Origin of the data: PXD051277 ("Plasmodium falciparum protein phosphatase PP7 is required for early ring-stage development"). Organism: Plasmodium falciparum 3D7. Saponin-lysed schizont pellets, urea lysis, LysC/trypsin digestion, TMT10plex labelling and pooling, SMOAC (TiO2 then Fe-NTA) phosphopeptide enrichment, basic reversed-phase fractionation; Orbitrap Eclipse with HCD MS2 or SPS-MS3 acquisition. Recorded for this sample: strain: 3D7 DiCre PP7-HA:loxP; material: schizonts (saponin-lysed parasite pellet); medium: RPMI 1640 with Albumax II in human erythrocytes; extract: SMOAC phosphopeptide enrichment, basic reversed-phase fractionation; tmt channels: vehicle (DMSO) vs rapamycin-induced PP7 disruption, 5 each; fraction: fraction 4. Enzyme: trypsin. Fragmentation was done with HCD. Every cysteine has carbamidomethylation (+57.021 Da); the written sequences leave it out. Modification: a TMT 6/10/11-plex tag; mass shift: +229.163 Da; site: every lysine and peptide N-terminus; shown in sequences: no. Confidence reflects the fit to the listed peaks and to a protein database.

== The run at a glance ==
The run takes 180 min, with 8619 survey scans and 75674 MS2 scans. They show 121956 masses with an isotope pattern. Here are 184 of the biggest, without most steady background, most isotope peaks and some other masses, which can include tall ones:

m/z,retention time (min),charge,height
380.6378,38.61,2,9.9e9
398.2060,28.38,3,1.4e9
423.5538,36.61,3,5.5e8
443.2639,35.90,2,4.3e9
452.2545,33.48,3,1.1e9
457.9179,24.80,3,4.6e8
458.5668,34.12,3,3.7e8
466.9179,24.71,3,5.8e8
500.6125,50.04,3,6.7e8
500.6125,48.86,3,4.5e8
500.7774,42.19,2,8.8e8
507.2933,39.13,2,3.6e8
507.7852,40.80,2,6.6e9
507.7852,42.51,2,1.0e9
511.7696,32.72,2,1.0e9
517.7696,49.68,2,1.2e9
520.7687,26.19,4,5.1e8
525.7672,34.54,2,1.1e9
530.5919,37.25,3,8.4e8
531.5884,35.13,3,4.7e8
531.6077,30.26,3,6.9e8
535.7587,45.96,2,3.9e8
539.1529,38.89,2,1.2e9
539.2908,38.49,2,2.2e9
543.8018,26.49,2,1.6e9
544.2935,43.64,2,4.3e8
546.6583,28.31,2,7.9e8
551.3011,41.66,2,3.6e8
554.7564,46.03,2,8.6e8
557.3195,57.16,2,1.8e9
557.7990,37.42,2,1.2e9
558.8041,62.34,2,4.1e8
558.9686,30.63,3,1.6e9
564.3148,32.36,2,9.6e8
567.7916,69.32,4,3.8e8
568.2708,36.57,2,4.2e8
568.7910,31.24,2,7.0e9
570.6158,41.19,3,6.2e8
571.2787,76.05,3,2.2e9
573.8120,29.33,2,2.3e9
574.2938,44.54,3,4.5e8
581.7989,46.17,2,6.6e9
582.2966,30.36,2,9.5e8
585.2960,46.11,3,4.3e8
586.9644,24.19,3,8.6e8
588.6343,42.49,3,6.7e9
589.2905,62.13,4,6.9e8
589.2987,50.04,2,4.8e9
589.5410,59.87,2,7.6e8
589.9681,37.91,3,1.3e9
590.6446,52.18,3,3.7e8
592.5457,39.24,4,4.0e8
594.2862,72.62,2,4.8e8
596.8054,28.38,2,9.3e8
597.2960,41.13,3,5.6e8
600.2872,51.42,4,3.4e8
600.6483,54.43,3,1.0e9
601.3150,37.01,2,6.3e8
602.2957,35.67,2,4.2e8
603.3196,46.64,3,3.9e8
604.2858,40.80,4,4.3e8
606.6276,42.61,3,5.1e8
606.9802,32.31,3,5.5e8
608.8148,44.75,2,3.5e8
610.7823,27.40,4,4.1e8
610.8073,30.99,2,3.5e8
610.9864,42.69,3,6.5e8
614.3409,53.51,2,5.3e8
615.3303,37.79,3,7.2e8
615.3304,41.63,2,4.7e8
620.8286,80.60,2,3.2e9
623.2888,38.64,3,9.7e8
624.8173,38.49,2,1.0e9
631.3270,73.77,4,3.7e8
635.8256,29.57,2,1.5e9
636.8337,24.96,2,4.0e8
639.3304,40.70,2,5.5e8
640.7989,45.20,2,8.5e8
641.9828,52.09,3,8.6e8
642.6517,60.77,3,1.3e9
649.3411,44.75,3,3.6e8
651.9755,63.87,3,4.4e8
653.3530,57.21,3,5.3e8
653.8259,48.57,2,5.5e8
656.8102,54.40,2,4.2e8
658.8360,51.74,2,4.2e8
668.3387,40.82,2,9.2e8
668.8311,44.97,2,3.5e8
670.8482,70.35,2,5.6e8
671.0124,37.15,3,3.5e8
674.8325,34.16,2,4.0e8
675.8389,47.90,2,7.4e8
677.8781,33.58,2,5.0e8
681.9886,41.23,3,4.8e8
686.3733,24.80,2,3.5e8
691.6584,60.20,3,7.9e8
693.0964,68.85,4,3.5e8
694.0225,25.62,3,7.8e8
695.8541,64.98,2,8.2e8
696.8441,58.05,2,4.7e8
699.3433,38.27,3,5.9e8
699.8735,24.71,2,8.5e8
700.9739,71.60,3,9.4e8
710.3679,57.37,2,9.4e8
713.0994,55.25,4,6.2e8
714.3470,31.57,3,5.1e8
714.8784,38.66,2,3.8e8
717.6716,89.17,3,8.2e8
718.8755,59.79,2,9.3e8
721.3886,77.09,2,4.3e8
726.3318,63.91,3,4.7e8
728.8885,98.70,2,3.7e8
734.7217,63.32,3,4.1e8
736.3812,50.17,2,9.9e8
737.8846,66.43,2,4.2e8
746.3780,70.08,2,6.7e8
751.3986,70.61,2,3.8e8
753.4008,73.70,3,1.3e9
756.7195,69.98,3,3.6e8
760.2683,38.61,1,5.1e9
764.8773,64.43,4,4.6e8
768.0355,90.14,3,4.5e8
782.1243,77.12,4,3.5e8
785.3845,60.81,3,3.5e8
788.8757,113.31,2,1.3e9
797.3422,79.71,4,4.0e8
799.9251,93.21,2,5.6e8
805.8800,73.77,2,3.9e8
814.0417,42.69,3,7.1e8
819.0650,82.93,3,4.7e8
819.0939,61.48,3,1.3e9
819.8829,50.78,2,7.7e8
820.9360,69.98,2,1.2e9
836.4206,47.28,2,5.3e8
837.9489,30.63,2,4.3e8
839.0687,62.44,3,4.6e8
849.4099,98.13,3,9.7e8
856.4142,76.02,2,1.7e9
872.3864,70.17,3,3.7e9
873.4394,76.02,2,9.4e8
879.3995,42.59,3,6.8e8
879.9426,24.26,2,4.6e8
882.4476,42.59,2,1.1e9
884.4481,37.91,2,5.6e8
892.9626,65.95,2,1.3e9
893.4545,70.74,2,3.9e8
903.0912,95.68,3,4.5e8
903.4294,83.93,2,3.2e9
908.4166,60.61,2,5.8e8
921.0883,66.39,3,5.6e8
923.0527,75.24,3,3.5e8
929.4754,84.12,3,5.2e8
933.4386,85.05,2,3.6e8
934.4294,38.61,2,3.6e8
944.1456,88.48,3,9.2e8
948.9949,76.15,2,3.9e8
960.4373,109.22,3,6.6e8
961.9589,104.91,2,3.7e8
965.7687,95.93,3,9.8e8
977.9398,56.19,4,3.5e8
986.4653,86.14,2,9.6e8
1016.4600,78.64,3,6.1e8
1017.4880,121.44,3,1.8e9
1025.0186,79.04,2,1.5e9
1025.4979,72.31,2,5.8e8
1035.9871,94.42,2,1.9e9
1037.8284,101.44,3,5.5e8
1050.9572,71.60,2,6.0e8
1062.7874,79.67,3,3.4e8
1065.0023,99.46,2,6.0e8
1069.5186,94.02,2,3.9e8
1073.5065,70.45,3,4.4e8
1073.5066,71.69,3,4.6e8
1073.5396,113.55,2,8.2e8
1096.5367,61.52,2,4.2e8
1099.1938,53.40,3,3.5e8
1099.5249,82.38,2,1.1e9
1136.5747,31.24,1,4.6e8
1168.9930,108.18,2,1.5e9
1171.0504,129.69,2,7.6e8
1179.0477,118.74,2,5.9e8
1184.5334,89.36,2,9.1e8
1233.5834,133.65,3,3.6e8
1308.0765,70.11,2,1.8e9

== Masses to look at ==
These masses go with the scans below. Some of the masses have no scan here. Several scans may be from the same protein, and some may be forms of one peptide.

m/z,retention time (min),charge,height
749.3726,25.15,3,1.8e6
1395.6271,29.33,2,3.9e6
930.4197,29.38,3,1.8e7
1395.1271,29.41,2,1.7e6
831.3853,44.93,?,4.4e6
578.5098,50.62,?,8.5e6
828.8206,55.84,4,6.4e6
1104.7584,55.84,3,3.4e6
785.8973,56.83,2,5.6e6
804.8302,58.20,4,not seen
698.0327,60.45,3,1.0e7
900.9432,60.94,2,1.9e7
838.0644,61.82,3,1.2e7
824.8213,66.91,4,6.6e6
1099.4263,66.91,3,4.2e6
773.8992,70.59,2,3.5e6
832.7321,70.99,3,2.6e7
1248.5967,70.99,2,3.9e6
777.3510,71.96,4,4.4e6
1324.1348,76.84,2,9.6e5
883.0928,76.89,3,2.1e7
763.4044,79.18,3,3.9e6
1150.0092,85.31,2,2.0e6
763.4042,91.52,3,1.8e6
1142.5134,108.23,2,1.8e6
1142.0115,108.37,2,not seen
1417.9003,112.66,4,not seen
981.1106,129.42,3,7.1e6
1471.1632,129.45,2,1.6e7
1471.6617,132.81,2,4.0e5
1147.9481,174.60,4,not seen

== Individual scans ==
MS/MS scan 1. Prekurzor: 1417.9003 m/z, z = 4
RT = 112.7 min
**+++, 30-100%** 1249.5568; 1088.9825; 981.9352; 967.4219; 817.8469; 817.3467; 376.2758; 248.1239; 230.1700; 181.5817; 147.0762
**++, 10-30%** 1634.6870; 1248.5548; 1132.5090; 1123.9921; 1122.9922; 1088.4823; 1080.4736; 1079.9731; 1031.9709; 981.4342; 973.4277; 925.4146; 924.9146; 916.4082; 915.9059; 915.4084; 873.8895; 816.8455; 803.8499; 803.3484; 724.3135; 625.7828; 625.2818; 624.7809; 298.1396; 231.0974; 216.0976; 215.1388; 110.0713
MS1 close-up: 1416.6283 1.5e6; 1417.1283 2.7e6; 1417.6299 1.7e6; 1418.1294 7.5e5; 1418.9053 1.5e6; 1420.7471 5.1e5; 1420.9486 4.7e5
Assignment: no confident match

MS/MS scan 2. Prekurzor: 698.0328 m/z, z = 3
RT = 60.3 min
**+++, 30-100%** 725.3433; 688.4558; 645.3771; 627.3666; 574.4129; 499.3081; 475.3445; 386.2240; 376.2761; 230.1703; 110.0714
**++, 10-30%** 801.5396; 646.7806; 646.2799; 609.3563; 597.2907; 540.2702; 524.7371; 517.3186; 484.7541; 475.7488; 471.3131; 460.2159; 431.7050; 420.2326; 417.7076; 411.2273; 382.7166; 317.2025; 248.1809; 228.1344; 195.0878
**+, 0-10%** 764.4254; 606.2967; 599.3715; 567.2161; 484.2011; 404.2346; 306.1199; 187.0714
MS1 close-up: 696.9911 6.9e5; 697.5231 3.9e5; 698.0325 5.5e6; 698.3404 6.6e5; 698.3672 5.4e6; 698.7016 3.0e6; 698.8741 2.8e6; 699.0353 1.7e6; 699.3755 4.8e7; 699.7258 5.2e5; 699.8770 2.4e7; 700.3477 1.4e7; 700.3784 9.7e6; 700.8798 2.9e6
Assignment: SS[+79.9663]IQHGEENLNVVK (probable) / S[+79.9663]SIQHGEENLNVVK (outside chance)
Fragment ions for the leading candidate: 376.2761 -> y1, 230.1703 -> cleaved tag, 475.3445 -> y2, 110.0714 -> immonium H, 627.3666 -> b4-H3PO4, 688.4558 -> y4, 499.3081 -> b3-H3PO4, 725.3433 -> b4, 574.4129 -> y3, 386.2240 -> b2-H3PO4, 411.2273 -> b6-H3PO4++, 597.2907 -> b3, 475.7488 -> b7-H3PO4++, 524.7371 -> b7++, 460.2159 -> b6++, 195.0878 -> internal HG, 317.2025 -> b1, 382.7166 -> b5-H3PO4++, 646.7806 -> b9++ isotope, 646.2799 -> b9++, 801.5396 -> y5, 431.7050 -> b5++, 540.2702 -> b8-H3PO4++, 228.1344 -> internal NL, 484.2011 -> b2, 187.0714 -> internal GE, 764.4254 -> b5-H3PO4

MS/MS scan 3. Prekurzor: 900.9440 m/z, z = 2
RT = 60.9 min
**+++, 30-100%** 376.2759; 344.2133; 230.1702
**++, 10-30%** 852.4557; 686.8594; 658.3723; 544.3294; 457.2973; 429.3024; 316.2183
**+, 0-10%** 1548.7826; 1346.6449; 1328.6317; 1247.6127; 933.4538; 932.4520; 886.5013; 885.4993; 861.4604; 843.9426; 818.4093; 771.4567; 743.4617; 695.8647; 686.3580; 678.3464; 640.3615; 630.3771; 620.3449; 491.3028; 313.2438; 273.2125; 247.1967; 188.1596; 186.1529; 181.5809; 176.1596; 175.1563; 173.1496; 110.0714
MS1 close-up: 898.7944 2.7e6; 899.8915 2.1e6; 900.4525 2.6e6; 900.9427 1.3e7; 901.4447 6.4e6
Assignment: NLSNINS[+79.9663]EEDK (secure)
Fragment ions: 230.1702 -> cleaved tag, 344.2133 -> b1, 376.2759 -> y1, 658.3723 -> b4, 457.2973 -> b2, 544.3294 -> b3, 429.3024 -> a2, 316.2183 -> a1, 491.3028 -> y2, 933.4538 -> y6-H3PO4 isotope, 771.4567 -> b5, 630.3771 -> a4, 932.4520 -> y6-H3PO4, 620.3449 -> y3, 818.4093 -> y5-H3PO4, 743.4617 -> a5, 885.4993 -> b6, 640.3615 -> b4-H2O

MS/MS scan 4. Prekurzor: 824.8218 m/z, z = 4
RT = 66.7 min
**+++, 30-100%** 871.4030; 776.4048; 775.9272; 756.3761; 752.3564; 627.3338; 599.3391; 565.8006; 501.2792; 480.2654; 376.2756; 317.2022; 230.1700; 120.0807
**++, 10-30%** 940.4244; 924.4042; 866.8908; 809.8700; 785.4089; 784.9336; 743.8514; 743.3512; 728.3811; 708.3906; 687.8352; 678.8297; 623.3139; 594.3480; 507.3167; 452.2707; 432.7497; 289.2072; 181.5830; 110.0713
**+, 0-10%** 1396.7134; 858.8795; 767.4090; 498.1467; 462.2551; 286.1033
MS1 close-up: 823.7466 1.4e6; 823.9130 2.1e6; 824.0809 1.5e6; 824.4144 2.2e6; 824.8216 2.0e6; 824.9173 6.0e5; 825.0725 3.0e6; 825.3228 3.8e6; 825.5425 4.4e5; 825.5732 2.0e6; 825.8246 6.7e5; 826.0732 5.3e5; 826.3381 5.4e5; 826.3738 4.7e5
Assignment: SYFEDS[+79.9663]ES[+79.9663]DDNDEEDEHRNSMK (secure)
Fragment ions: 230.1700 -> cleaved tag, 480.2654 -> b2, 627.3338 -> b3, 756.3761 -> b4, 501.2792 -> y6++, 317.2022 -> b1, 565.8006 -> y7++, 120.0807 -> immonium F, 871.4030 -> b5, 752.3564 -> y10++, 376.2756 -> y1, 599.3391 -> a3, 452.2707 -> a2, 687.8352 -> y9++, 623.3139 -> y8++, 809.8700 -> y11++, 708.3906 -> y4, 728.3811 -> a4, 866.8908 -> y12++, 110.0713 -> immonium H, 743.8514 -> y10-H2O++ isotope, 743.3512 -> y10-H2O++, 432.7497 -> y5++, 594.3480 -> y3, 940.4244 -> b6-H3PO4, 924.4042 -> y13++, 678.8297 -> y9-H2O++, 289.2072 -> a1, 507.3167 -> y2, 462.2551 -> b2-H2O

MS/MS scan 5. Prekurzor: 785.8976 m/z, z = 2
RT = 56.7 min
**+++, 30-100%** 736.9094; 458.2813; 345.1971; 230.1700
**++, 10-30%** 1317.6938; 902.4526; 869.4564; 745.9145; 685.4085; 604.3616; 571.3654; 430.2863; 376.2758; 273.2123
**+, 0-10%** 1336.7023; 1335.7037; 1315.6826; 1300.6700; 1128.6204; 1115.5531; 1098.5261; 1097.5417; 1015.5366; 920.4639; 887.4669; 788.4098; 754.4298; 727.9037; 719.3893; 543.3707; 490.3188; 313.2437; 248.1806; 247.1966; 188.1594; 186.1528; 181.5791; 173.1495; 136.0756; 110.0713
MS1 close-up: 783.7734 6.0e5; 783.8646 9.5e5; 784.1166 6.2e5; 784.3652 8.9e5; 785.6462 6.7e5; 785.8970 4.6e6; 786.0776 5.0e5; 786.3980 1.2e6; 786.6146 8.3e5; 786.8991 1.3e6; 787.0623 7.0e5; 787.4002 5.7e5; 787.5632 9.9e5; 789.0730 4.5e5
Assignment: DIINS[+79.9663]DNNK (secure)
Fragment ions: 230.1700 -> cleaved tag, 345.1971 -> b1, 458.2813 -> b2, 736.9094 -> precursor-H3PO4++, 430.2863 -> a2, 571.3654 -> b3, 604.3616 -> y3, 376.2758 -> y1, 902.4526 -> y6-H3PO4, 685.4085 -> b4, 869.4564 -> b6-H3PO4, 788.4098 -> y5-H3PO4, 490.3188 -> y2, 1015.5366 -> y7-H3PO4, 719.3893 -> y4, 543.3707 -> a3, 1128.6204 -> y8-H3PO4, 754.4298 -> b5-H3PO4, 1097.5417 -> b8-H3PO4

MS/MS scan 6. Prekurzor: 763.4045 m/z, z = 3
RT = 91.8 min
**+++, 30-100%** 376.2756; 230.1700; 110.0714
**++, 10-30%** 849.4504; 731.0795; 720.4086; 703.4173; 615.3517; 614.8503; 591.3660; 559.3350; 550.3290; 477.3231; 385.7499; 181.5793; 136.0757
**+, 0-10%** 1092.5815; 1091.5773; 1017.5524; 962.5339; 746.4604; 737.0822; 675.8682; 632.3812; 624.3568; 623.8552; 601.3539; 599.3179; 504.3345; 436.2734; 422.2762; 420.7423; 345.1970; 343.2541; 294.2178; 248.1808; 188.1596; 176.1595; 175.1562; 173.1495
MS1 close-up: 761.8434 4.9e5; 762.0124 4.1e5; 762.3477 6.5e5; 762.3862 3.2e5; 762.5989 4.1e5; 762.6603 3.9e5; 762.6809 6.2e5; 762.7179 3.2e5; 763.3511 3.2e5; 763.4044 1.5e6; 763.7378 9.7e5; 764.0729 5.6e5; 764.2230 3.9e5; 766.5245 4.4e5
Assignment: KNS[+79.9663]TLDEIEENTK (probable)
Fragment ions: 230.1700 -> cleaved tag, 376.2756 -> y1, 550.3290 -> b6-H3PO4++, 615.3517 -> b7-H3PO4++ isotope, 614.8503 -> b7-H3PO4++, 849.4504 -> y5, 591.3660 -> y3, 385.7499 -> b3-H3PO4++, 720.4086 -> y4, 477.3231 -> y2, 436.2734 -> b4-H3PO4++, 962.5339 -> y6, 599.3179 -> b6++, 1092.5815 -> y7 isotope, 1091.5773 -> y7, 294.2178 -> b1++

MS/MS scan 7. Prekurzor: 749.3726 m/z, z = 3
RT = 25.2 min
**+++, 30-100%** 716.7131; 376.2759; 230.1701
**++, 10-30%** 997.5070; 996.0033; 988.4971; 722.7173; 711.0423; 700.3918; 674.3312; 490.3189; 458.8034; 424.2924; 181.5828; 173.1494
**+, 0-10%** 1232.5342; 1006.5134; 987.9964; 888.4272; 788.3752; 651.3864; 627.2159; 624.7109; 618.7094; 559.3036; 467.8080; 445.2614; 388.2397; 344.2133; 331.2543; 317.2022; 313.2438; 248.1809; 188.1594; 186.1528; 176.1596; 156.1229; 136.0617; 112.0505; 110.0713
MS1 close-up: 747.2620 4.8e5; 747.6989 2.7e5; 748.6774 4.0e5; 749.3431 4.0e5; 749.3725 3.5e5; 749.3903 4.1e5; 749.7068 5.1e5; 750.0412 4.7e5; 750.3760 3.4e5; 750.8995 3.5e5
Assignment: SQNDNTNNDS[+79.9663]GGKK (probable) / SQNDNT[+79.9663]NNDSGGKK (outside chance)
Fragment ions for the leading candidate: 230.1701 -> cleaved tag, 376.2759 -> y1, 716.7131 -> precursor-H3PO4+++, 674.3312 -> b4, 458.8034 -> y5-H3PO4++, 424.2924 -> y4++, 317.2022 -> b1, 445.2614 -> b2, 1232.5342 -> b9, 788.3752 -> b5, 559.3036 -> b3

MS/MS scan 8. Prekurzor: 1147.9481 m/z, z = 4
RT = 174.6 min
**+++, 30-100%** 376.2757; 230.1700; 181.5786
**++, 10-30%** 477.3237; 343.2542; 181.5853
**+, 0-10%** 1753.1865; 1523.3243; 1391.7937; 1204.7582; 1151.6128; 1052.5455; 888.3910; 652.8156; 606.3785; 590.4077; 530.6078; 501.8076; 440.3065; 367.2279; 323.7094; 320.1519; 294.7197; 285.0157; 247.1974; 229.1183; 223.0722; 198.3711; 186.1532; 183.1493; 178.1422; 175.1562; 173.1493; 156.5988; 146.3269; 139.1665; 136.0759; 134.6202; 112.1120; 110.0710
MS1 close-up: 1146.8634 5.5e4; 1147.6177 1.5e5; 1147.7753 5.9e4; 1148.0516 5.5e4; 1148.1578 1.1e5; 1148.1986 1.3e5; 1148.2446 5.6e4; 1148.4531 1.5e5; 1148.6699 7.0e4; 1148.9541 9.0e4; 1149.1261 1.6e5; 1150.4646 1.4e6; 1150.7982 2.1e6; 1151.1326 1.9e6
Assignment: no peptide assigned

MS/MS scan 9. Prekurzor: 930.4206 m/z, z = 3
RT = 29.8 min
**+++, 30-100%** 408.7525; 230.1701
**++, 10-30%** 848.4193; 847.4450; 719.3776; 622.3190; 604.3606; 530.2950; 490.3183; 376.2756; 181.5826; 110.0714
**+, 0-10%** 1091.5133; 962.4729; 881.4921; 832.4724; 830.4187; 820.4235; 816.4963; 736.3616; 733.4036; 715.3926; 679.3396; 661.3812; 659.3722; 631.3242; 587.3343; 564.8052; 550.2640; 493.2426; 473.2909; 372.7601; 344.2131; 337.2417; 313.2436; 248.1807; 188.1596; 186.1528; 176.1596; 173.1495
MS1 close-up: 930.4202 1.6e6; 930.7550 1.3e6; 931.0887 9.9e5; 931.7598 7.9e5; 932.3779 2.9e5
Assignment: NKDQDS[+79.9663]DNNEEDNENNK (secure)
Fragment ions: 230.1701 -> cleaved tag, 408.7525 -> b3++, 376.2756 -> y1, 604.3606 -> y3, 530.2950 -> b5++, 490.3183 -> y2, 622.3190 -> b7-H3PO4++, 847.4450 -> y5, 816.4963 -> b3, 344.2131 -> b1, 733.4036 -> y4, 736.3616 -> b9-H3PO4++, 679.3396 -> b8-H3PO4++, 564.8052 -> b6-H3PO4++, 473.2909 -> y2-NH3, 962.4729 -> y6, 1091.5133 -> y7, 715.3926 -> y4-H2O, 830.4187 -> y5-NH3, 587.3343 -> y3-NH3

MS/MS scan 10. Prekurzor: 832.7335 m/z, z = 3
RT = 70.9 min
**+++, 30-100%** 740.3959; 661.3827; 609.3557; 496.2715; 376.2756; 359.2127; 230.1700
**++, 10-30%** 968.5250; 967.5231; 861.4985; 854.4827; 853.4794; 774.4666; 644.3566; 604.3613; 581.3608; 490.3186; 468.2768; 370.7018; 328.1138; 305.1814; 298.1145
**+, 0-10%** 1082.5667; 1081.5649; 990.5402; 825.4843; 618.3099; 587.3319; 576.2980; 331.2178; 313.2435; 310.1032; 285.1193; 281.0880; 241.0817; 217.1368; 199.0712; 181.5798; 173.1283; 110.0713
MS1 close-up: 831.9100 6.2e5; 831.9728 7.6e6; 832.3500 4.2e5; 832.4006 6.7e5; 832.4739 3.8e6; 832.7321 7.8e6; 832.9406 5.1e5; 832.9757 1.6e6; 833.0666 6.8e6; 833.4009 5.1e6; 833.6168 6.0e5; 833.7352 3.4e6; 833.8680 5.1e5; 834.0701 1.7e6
Assignment: EHIMINNS[+79.9663]EEESIGNNK (secure)
Fragment ions: 496.2715 -> b2, 230.1700 -> cleaved tag, 661.3827 -> y4, 609.3557 -> b3, 740.3959 -> b4, 376.2756 -> y1, 359.2127 -> b1, 490.3186 -> y2, 854.4827 -> b5 isotope, 853.4794 -> b5, 305.1814 -> b3++, 604.3613 -> y3, 581.3608 -> a3, 861.4985 -> y6, 468.2768 -> a2, 774.4666 -> y5, 968.5250 -> b6 isotope, 370.7018 -> b4++, 967.5231 -> b6, 644.3566 -> y4-NH3, 110.0713 -> immonium H, 331.2178 -> a1, 990.5402 -> y7, 1082.5667 -> b7 isotope, 1081.5649 -> b7, 825.4843 -> a5, 587.3319 -> y3-NH3

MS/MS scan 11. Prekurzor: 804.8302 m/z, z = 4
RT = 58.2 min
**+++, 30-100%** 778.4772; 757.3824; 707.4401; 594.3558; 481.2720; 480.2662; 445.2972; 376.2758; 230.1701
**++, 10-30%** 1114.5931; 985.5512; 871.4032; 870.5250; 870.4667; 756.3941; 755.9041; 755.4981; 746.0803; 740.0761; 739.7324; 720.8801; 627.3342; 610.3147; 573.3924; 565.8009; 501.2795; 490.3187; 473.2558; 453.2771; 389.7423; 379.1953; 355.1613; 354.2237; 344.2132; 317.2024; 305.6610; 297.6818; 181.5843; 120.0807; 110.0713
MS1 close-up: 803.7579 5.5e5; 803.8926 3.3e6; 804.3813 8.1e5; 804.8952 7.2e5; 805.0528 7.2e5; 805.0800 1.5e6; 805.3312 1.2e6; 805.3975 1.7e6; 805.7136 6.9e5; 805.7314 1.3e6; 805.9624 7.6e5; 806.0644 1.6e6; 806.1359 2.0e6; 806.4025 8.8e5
Relative to scan 4, the neutral mass is about 79.97 Da lighter. Shared peaks include scan 4's b1, b2, b3, b5, y1, y6++ and y7++.
Assignment: SYFEDS[+79.9663]ESDDNDEEDEHRNSMK (uncertain) / SYFEDSES[+79.9663]DDNDEEDEHRNSMK (outside chance)
Fragment ions for the leading candidate: 230.1701 -> cleaved tag, 376.2758 -> y1, 480.2662 -> b2, 110.0713 -> immonium H, 871.4032 -> b5, 297.6818 -> y3++, 627.3342 -> b3, 120.0807 -> immonium F, 317.2024 -> b1, 501.2795 -> y6++, 565.8009 -> y7++

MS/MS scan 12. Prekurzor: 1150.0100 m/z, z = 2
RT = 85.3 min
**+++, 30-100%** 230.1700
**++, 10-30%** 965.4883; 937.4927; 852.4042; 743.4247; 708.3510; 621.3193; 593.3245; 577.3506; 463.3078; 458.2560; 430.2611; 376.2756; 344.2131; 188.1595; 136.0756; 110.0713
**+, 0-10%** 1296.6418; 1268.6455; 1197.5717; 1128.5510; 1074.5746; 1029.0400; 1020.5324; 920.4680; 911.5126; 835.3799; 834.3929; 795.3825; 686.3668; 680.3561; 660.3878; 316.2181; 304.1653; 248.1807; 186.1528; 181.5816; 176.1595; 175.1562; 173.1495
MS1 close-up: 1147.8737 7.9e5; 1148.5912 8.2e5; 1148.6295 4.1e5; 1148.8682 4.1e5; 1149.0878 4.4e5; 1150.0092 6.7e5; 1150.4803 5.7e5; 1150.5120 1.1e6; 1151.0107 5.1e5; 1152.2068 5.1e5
Assignment: NNYSSGIYS[+79.9663]VM[+15.9949]T[+79.9663]NSK (secure)
Fragment ions: 230.1700 -> cleaved tag, 458.2560 -> b2, 852.4042 -> b6, 376.2756 -> y1, 344.2131 -> b1, 593.3245 -> a3, 621.3193 -> b3, 965.4883 -> b7, 937.4927 -> a7, 430.2611 -> a2, 577.3506 -> y3, 136.0756 -> immonium Y, 708.3510 -> b4, 463.3078 -> y2, 795.3825 -> b5, 316.2181 -> a1, 1128.5510 -> b8, 1197.5717 -> b9-H3PO4, 660.3878 -> y4-H3PO4, 835.3799 -> b6-NH3, 834.3929 -> b6-H2O, 680.3561 -> a4, 1296.6418 -> b10-H3PO4

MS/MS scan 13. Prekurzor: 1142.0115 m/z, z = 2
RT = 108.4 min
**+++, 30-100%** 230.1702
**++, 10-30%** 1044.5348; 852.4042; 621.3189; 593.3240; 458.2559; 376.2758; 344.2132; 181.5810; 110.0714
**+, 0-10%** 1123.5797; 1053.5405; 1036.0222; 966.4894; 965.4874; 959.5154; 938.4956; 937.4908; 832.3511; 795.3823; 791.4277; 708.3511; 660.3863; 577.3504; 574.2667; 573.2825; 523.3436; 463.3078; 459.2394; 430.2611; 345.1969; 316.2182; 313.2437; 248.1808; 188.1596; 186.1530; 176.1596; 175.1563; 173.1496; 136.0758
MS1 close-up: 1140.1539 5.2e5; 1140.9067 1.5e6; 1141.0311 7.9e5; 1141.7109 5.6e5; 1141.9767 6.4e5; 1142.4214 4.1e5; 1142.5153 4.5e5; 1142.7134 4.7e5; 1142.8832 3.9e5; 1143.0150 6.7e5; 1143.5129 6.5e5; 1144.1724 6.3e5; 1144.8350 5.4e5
Against scan 12, this peptide measures about 16.00 Da lighter. Shared peaks include scan 12's b3, b4, b5, b6, b7, y1, y2 and y3.
Assignment: NNYSSGIYS[+79.9663]VMT[+79.9663]NSK (uncertain) / NNYSSGIY[+79.9663]SVMT[+79.9663]NSK (uncertain)
Fragment ions for the leading candidate: 230.1702 -> cleaved tag, 376.2758 -> y1, 344.2132 -> b1, 458.2559 -> b2, 852.4042 -> b6, 621.3189 -> b3, 593.3240 -> a3, 136.0758 -> immonium Y, 463.3078 -> y2, 791.4277 -> y5-H3PO4, 430.2611 -> a2, 708.3511 -> b4, 966.4894 -> b7 isotope, 965.4874 -> b7, 316.2182 -> a1, 577.3504 -> y3, 660.3863 -> y4-H3PO4, 795.3823 -> b5, 938.4956 -> a7 isotope, 937.4908 -> a7

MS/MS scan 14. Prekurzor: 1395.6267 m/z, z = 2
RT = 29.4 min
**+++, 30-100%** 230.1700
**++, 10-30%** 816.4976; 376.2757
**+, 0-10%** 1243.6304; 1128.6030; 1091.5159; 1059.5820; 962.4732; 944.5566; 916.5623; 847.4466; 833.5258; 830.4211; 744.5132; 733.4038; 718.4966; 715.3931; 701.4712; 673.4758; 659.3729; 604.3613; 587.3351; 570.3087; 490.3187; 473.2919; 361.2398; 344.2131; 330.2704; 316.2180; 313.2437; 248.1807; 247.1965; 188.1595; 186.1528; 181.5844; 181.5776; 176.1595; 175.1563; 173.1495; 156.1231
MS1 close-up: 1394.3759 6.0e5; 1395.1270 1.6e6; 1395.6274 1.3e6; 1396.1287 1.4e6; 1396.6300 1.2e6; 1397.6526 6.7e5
Assignment: NKDQDS[+79.9663]DNNEEDNENNK via the M+1 peak (secure)
Fragment ions: 230.1700 -> cleaved tag, 816.4976 -> b3, 376.2757 -> y1, 847.4466 -> y5, 490.3187 -> y2, 344.2131 -> b1, 604.3613 -> y3, 1059.5820 -> b5, 673.4758 -> a2, 701.4712 -> b2, 316.2180 -> a1, 1243.6304 -> b7-H3PO4, 944.5566 -> b4, 473.2919 -> y2-NH3, 733.4038 -> y4, 830.4211 -> y5-NH3, 587.3351 -> y3-NH3, 962.4732 -> y6, 1091.5159 -> y7, 916.5623 -> a4, 1128.6030 -> b6-H3PO4, 715.3931 -> y4-H2O

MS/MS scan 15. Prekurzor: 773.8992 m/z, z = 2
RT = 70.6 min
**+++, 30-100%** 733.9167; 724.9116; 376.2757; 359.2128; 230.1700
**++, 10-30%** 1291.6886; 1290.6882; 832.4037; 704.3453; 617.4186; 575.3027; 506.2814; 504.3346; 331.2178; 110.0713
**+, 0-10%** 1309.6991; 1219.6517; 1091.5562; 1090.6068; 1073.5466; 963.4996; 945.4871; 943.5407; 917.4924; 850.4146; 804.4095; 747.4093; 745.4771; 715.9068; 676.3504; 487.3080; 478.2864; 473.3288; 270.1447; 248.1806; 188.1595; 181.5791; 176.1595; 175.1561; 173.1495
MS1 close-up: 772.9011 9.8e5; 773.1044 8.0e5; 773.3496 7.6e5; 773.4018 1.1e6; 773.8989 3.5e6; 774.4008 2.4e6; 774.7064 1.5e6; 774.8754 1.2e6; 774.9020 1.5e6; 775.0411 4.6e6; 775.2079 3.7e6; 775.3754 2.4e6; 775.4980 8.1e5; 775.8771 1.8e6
Assignment: EFS[+79.9663]EQIQK (secure)
Fragment ions: 230.1700 -> cleaved tag, 724.9116 -> precursor-H3PO4++, 359.2128 -> b1, 376.2757 -> y1, 504.3346 -> y2, 832.4037 -> b5-H3PO4, 331.2178 -> a1, 575.3027 -> b3-H3PO4, 704.3453 -> b4-H3PO4, 506.2814 -> b2, 617.4186 -> y3, 1090.6068 -> y7-H3PO4, 945.4871 -> b6-H3PO4, 745.4771 -> y4, 943.5407 -> y6-H3PO4, 1073.5466 -> b7-H3PO4, 478.2864 -> a2, 487.3080 -> y2-NH3

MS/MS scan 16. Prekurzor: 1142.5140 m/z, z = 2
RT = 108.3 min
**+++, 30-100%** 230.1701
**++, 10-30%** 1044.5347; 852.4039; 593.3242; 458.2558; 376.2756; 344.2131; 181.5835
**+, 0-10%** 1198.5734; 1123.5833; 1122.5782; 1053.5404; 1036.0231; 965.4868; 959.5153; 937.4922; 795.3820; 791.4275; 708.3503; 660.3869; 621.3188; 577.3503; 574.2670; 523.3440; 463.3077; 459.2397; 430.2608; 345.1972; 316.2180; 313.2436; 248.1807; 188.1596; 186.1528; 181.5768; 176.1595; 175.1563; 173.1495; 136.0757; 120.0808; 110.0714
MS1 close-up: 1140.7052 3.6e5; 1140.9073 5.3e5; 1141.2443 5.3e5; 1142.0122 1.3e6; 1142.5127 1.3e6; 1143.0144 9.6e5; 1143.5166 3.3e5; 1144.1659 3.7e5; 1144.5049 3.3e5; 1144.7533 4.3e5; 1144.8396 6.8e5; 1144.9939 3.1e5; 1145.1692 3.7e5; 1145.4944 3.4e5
Assignment: NNYSSGIYS[+79.9663]VMT[+79.9663]NSK via the M+1 peak (uncertain) / NNYSSGIY[+79.9663]SVMT[+79.9663]NSK via the M+1 peak (uncertain)
Fragment ions for the leading candidate: 230.1701 -> cleaved tag, 376.2756 -> y1, 344.2131 -> b1, 458.2558 -> b2, 852.4039 -> b6, 593.3242 -> a3, 463.3077 -> y2, 791.4275 -> y5-H3PO4, 621.3188 -> b3, 136.0757 -> immonium Y, 708.3503 -> b4, 430.2608 -> a2, 937.4922 -> a7, 965.4868 -> b7, 577.3503 -> y3, 316.2180 -> a1, 660.3869 -> y4-H3PO4, 795.3820 -> b5

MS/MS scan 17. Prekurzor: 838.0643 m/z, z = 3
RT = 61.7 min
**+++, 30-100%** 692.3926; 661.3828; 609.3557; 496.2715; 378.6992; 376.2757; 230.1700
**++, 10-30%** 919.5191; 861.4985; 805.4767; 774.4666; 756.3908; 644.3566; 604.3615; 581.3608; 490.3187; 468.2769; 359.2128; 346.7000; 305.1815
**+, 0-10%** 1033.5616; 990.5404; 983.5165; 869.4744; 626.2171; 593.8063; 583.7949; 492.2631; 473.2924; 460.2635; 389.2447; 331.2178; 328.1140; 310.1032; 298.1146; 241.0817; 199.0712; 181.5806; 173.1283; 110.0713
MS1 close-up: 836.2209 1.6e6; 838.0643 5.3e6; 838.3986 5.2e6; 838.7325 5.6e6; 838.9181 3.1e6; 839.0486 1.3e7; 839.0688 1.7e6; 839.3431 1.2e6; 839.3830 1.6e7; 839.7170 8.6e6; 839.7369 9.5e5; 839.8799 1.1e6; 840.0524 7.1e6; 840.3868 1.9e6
Relative to scan 10, this peptide measures about 15.99 Da heavier. Shared peaks include scan 10's b3++, y1, y2, y3, y4, y5, y6 and y7. Shifted by that mass, divided by the ion's charge: that scan's b4 to 756.3908, b4++ to 378.6992, b5 to 869.4744, b6 to 983.5165.
Assignment: EHIM[+15.9949]INNS[+79.9663]EEESIGNNK (secure)
Fragment ions: 496.2715 -> b2, 661.3828 -> y4, 230.1700 -> cleaved tag, 609.3557 -> b3, 378.6992 -> b4++, 692.3926 -> b4-CH4SO, 376.2757 -> y1, 359.2128 -> b1, 756.3908 -> b4, 490.3187 -> y2, 468.2769 -> a2, 604.3615 -> y3, 305.1815 -> b3++, 581.3608 -> a3, 861.4985 -> y6, 774.4666 -> y5, 919.5191 -> b6-CH4SO, 644.3566 -> y4-NH3, 805.4767 -> b5-CH4SO, 869.4744 -> b5, 331.2178 -> a1, 990.5404 -> y7, 110.0713 -> immonium H, 983.5165 -> b6, 1033.5616 -> b7-CH4SO, 492.2631 -> b6++, 583.7949 -> b8-H3PO4++, 473.2924 -> y2-NH3

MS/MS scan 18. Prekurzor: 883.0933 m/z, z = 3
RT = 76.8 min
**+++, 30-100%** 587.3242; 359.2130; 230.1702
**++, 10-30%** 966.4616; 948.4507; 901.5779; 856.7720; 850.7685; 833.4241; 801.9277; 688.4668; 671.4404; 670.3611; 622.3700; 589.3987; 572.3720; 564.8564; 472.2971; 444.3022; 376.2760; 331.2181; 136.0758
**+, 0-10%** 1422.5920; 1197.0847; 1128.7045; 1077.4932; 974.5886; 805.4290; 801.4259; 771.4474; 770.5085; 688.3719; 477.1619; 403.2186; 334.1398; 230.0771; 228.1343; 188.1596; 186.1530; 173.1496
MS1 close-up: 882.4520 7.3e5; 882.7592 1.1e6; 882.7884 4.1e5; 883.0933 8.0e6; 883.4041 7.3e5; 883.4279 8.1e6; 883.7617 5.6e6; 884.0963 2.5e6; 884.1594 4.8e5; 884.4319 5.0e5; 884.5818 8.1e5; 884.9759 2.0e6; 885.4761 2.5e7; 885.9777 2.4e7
Assignment: EIDT[+79.9663]YDENDDNINVVGRK (secure)
Fragment ions: 230.1702 -> cleaved tag, 359.2130 -> b1, 587.3242 -> b3, 331.2181 -> a1, 376.2760 -> y1, 670.3611 -> b4-H3PO4, 572.3720 -> y3-NH3, 564.8564 -> y8++, 948.4507 -> b6-H3PO4, 472.2971 -> b2, 671.4404 -> y4-NH3, 901.5779 -> y6, 622.3700 -> y9++, 833.4241 -> b5-H3PO4, 589.3987 -> y3, 444.3022 -> a2, 688.4668 -> y4, 136.0758 -> immonium Y, 801.9277 -> y12++ isotope, 1128.7045 -> y8, 801.4259 -> y12++, 1077.4932 -> b7-H3PO4, 230.0771 -> internal ND, 770.5085 -> y5-NH3, 228.1343 -> internal NI

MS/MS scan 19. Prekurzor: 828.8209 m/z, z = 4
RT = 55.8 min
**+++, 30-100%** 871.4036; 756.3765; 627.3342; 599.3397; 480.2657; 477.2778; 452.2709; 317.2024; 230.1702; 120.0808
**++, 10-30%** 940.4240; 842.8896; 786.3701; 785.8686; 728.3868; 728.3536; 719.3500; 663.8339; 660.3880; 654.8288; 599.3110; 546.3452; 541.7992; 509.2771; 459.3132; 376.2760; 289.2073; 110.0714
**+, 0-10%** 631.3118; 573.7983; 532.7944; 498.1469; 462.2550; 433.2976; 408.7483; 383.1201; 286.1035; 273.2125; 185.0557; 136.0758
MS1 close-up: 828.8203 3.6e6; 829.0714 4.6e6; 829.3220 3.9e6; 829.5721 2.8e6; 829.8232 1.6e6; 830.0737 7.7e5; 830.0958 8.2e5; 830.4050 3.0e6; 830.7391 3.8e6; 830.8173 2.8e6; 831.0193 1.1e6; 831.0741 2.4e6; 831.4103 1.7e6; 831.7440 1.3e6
Relative to scan 4, this peptide measures about 16.00 Da heavier. Shared peaks include scan 4's b1, b2, b3, b4, b5 and y1. Moved by the same mass, divided by the ion's charge: that scan's y6++ to 509.2771, y7++ to 573.7983, y8++ to 631.3118.
Assignment: SYFEDS[+79.9663]ES[+79.9663]DDNDEEDEHRNSM[+15.9949]K (probable)
Fragment ions: 480.2657 -> b2, 230.1702 -> cleaved tag, 627.3342 -> b3, 756.3765 -> b4, 317.2024 -> b1, 120.0808 -> immonium F, 871.4036 -> b5, 599.3397 -> a3, 477.2778 -> y6-CH4SO++, 452.2709 -> a2, 541.7992 -> y7-CH4SO++, 376.2760 -> y1, 660.3880 -> y4-CH4SO, 110.0714 -> immonium H, 940.4240 -> b6-H3PO4, 599.3110 -> y8-CH4SO++, 459.3132 -> y2-CH4SO, 509.2771 -> y6++, 546.3452 -> y3-CH4SO, 728.3868 -> a4, 289.2073 -> a1, 631.3118 -> y8++, 136.0758 -> immonium Y, 462.2550 -> b2-H2O, 573.7983 -> y7++

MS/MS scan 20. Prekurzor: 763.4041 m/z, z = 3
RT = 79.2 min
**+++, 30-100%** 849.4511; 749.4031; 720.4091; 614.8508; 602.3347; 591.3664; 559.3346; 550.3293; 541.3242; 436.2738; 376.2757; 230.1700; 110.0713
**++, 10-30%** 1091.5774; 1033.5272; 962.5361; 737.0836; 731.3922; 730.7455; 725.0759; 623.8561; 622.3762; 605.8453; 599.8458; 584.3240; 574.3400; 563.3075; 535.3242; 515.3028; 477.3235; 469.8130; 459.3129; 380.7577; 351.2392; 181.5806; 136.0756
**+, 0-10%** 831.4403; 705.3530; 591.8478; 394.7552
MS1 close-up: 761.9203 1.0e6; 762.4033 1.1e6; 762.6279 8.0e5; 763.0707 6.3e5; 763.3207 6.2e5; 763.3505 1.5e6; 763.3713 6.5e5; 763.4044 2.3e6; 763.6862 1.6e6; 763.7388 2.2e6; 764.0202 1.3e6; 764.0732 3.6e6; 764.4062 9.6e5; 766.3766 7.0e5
The same precursor as scan 6, but 13 min earlier. A modification may sit on another residue here, which would move the fragments between the two sites. Recurring here: scan 6's y1, y2, y3, y4, y5, y6 and y7.
Assignment: KNST[+79.9663]LDEIEENTK (probable)
Fragment ions: 230.1700 -> cleaved tag, 376.2757 -> y1, 436.2738 -> b4-H3PO4++, 849.4511 -> y5, 550.3293 -> b6-H3PO4++, 614.8508 -> b7-H3PO4++, 720.4091 -> y4, 591.3664 -> y3, 477.3235 -> y2, 962.5361 -> y6, 459.3129 -> y2-H2O, 730.7455 -> precursor-H3PO4+++, 574.3400 -> y3-NH3, 1091.5774 -> y7, 351.2392 -> b2++, 394.7552 -> b3++, 831.4403 -> y5-H2O

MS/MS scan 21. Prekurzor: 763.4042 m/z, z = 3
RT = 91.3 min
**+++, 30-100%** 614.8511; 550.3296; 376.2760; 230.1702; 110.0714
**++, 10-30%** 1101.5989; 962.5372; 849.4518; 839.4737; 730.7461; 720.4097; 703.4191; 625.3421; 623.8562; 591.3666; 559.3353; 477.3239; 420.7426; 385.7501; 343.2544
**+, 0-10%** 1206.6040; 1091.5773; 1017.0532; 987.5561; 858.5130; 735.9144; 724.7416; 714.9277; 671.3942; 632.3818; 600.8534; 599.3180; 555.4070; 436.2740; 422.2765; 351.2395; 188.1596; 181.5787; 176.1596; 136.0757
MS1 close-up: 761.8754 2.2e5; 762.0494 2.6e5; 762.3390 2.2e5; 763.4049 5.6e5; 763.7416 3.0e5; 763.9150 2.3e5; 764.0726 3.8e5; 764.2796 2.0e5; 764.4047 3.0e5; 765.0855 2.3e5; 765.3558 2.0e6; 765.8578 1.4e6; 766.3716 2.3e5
The same precursor as scan 20, but 12 min later. A modification may sit on another residue here, which would move the fragments between the two sites. Shared peaks include that scan's b2++, y1, y2, y3, y4, y5, y6 and y7.
Assignment: KNS[+79.9663]TLDEIEENTK (probable)
Fragment ions: 230.1702 -> cleaved tag, 376.2760 -> y1, 550.3296 -> b6-H3PO4++, 614.8511 -> b7-H3PO4++, 849.4518 -> y5, 720.4097 -> y4, 385.7501 -> b3-H3PO4++, 591.3666 -> y3, 477.3239 -> y2, 730.7461 -> precursor-H3PO4+++, 962.5372 -> y6, 436.2740 -> b4-H3PO4++, 1091.5773 -> y7, 735.9144 -> b9-H3PO4++, 599.3180 -> b6++, 1206.6040 -> y8, 671.3942 -> b8-H3PO4++, 351.2395 -> b2++

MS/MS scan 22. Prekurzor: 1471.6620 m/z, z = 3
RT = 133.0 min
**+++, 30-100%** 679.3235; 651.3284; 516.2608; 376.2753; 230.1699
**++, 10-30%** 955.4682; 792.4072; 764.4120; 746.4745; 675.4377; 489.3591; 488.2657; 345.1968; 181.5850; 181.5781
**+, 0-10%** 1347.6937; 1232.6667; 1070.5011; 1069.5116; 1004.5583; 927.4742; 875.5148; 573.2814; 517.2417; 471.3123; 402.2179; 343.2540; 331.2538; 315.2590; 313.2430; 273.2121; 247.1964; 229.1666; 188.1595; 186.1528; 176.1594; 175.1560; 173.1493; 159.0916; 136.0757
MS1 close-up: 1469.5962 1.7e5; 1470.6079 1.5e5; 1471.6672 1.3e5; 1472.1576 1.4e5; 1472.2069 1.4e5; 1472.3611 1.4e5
Assignment: N[+0.9840]ELT[+79.9663]QGY[+79.9663]IDKDGNYIYNESDNDEVEEAWLK (favoured)
Fragment ions: 230.1699 -> cleaved tag, 376.2753 -> y1, 489.3591 -> y2, 345.1968 -> b1, 675.4377 -> y3, 746.4745 -> y4, 875.5148 -> y5, 136.0757 -> immonium Y, 1004.5583 -> y6, 1347.6937 -> y9, 159.0916 -> immonium W, 1232.6667 -> y8

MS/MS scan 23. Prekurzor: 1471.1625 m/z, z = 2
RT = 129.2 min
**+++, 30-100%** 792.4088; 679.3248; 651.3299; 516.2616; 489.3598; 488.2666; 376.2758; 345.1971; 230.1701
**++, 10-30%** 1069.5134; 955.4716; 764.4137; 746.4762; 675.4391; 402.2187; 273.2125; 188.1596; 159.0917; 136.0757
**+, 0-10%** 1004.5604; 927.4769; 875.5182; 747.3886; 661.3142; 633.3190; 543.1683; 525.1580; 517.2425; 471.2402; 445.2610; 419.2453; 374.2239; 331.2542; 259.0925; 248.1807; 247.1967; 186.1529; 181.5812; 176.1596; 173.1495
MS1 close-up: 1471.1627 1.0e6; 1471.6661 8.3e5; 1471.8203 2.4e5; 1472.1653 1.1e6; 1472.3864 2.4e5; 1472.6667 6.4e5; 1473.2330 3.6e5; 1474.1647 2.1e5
Assignment: DGNYIYNES[+79.9663]DNDEVEEAWLK (secure)
Fragment ions: 651.3299 -> a4, 679.3248 -> b4, 516.2616 -> b3, 230.1701 -> cleaved tag, 376.2758 -> y1, 792.4088 -> b5, 345.1971 -> b1, 489.3598 -> y2, 488.2666 -> a3, 764.4137 -> a5, 675.4391 -> y3, 955.4716 -> b6, 746.4762 -> y4, 402.2187 -> b2, 159.0917 -> immonium W, 1069.5134 -> b7, 136.0757 -> immonium Y, 927.4769 -> a6, 875.5182 -> y5, 661.3142 -> b4-H2O, 1004.5604 -> y6, 374.2239 -> a2, 259.0925 -> internal EE

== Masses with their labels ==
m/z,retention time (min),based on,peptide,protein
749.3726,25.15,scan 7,SQNDNTNNDS[+79.9663]GGKK (site uncertain),Uncharacterized protein (Q8IHP7)
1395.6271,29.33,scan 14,NKDQDS[+79.9663]DNNEEDNENNK via the M+1 peak,GYF domain-containing protein (Q8IJ89)
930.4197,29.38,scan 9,NKDQDS[+79.9663]DNNEEDNENNK,GYF domain-containing protein (Q8IJ89)
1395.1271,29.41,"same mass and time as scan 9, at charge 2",NKDQDS[+79.9663]DNNEEDNENNK,GYF domain-containing protein (Q8IJ89)
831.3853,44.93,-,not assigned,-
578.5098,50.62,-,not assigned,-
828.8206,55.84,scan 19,SYFEDS[+79.9663]ES[+79.9663]DDNDEEDEHRNSM[+15.9949]K,"Splicing factor 3B subunit 2, putative (Q8IKL7)"
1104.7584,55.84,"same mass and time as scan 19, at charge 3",SYFEDS[+79.9663]ES[+79.9663]DDNDEEDEHRNSM[+15.9949]K,"Splicing factor 3B subunit 2, putative (Q8IKL7)"
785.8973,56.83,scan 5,DIINS[+79.9663]DNNK,Uncharacterized protein (Q8IHP7)
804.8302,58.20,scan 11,SYFEDS[+79.9663]ESDDNDEEDEHRNSMK (site uncertain),"Splicing factor 3B subunit 2, putative (Q8IKL7)"
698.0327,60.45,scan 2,SS[+79.9663]IQHGEENLNVVK (site uncertain),GYF domain-containing protein (Q8IJ89)
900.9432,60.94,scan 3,NLSNINS[+79.9663]EEDK,Uncharacterized protein (Q8IHP7)
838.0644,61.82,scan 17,EHIM[+15.9949]INNS[+79.9663]EEESIGNNK,GYF domain-containing protein (Q8IJ89)
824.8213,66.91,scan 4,SYFEDS[+79.9663]ES[+79.9663]DDNDEEDEHRNSMK,"Splicing factor 3B subunit 2, putative (Q8IKL7)"
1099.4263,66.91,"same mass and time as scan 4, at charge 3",SYFEDS[+79.9663]ES[+79.9663]DDNDEEDEHRNSMK,"Splicing factor 3B subunit 2, putative (Q8IKL7)"
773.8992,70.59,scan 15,EFS[+79.9663]EQIQK,"Splicing factor 3B subunit 2, putative (Q8IKL7)"
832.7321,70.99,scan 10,EHIMINNS[+79.9663]EEESIGNNK,GYF domain-containing protein (Q8IJ89)
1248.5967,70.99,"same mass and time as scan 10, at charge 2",EHIMINNS[+79.9663]EEESIGNNK,GYF domain-containing protein (Q8IJ89)
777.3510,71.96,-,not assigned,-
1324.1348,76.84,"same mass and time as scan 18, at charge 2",EIDT[+79.9663]YDENDDNINVVGRK,"Splicing factor 3B subunit 2, putative (Q8IKL7)"
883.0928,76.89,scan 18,EIDT[+79.9663]YDENDDNINVVGRK,"Splicing factor 3B subunit 2, putative (Q8IKL7)"
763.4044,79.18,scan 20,KNST[+79.9663]LDEIEENTK,"Splicing factor 3B subunit 2, putative (Q8IKL7)"
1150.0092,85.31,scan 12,NNYSSGIYS[+79.9663]VM[+15.9949]T[+79.9663]NSK,"Splicing factor 3B subunit 2, putative (Q8IKL7)"
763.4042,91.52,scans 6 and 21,KNS[+79.9663]TLDEIEENTK,"Splicing factor 3B subunit 2, putative (Q8IKL7)"
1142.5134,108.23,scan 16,NNYSSGIYS[+79.9663]VMT[+79.9663]NSK via the M+1 peak (site uncertain),"Splicing factor 3B subunit 2, putative (Q8IKL7)"
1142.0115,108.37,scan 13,NNYSSGIYS[+79.9663]VMT[+79.9663]NSK (site uncertain),"Splicing factor 3B subunit 2, putative (Q8IKL7)"
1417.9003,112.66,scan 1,not assigned,-
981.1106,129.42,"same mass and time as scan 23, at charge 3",DGNYIYNES[+79.9663]DNDEVEEAWLK,GYF domain-containing protein (Q8IJ89)
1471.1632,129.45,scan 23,DGNYIYNES[+79.9663]DNDEVEEAWLK,GYF domain-containing protein (Q8IJ89)
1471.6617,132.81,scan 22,N[+0.9840]ELT[+79.9663]QGY[+79.9663]IDKDGNYIYNESDNDEVEEAWLK (uncertain),"GYF domain-containing protein (Q8IJ89), if the peptide is right"
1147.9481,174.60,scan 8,not assigned,-

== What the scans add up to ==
- Scans 2, 9, 10, 14, 17 and 23: 4 peptides of GYF domain-containing protein (PF3D7_1031600, Q8IJ89). These scans cover residues 335-354, 489-502, 607-623 and 798-814 of its 904 residues. Scan 22 may belong here too.
- Scans 3, 5 and 7: 3 peptides of Uncharacterized protein (PF3D7_1147300, Q8IHP7). These scans cover residues 378-386, 510-523 and 902-912 of its 1361 residues.
- Scans 4, 6, 11, 12, 13, 15, 16, 18, 19, 20 and 21: 5 peptides of Splicing factor 3B subunit 2, putative (PF3D7_1461600, Q8IKL7). These scans cover residues 43-55, 101-130, 438-455 and 498-512 of its 677 residues.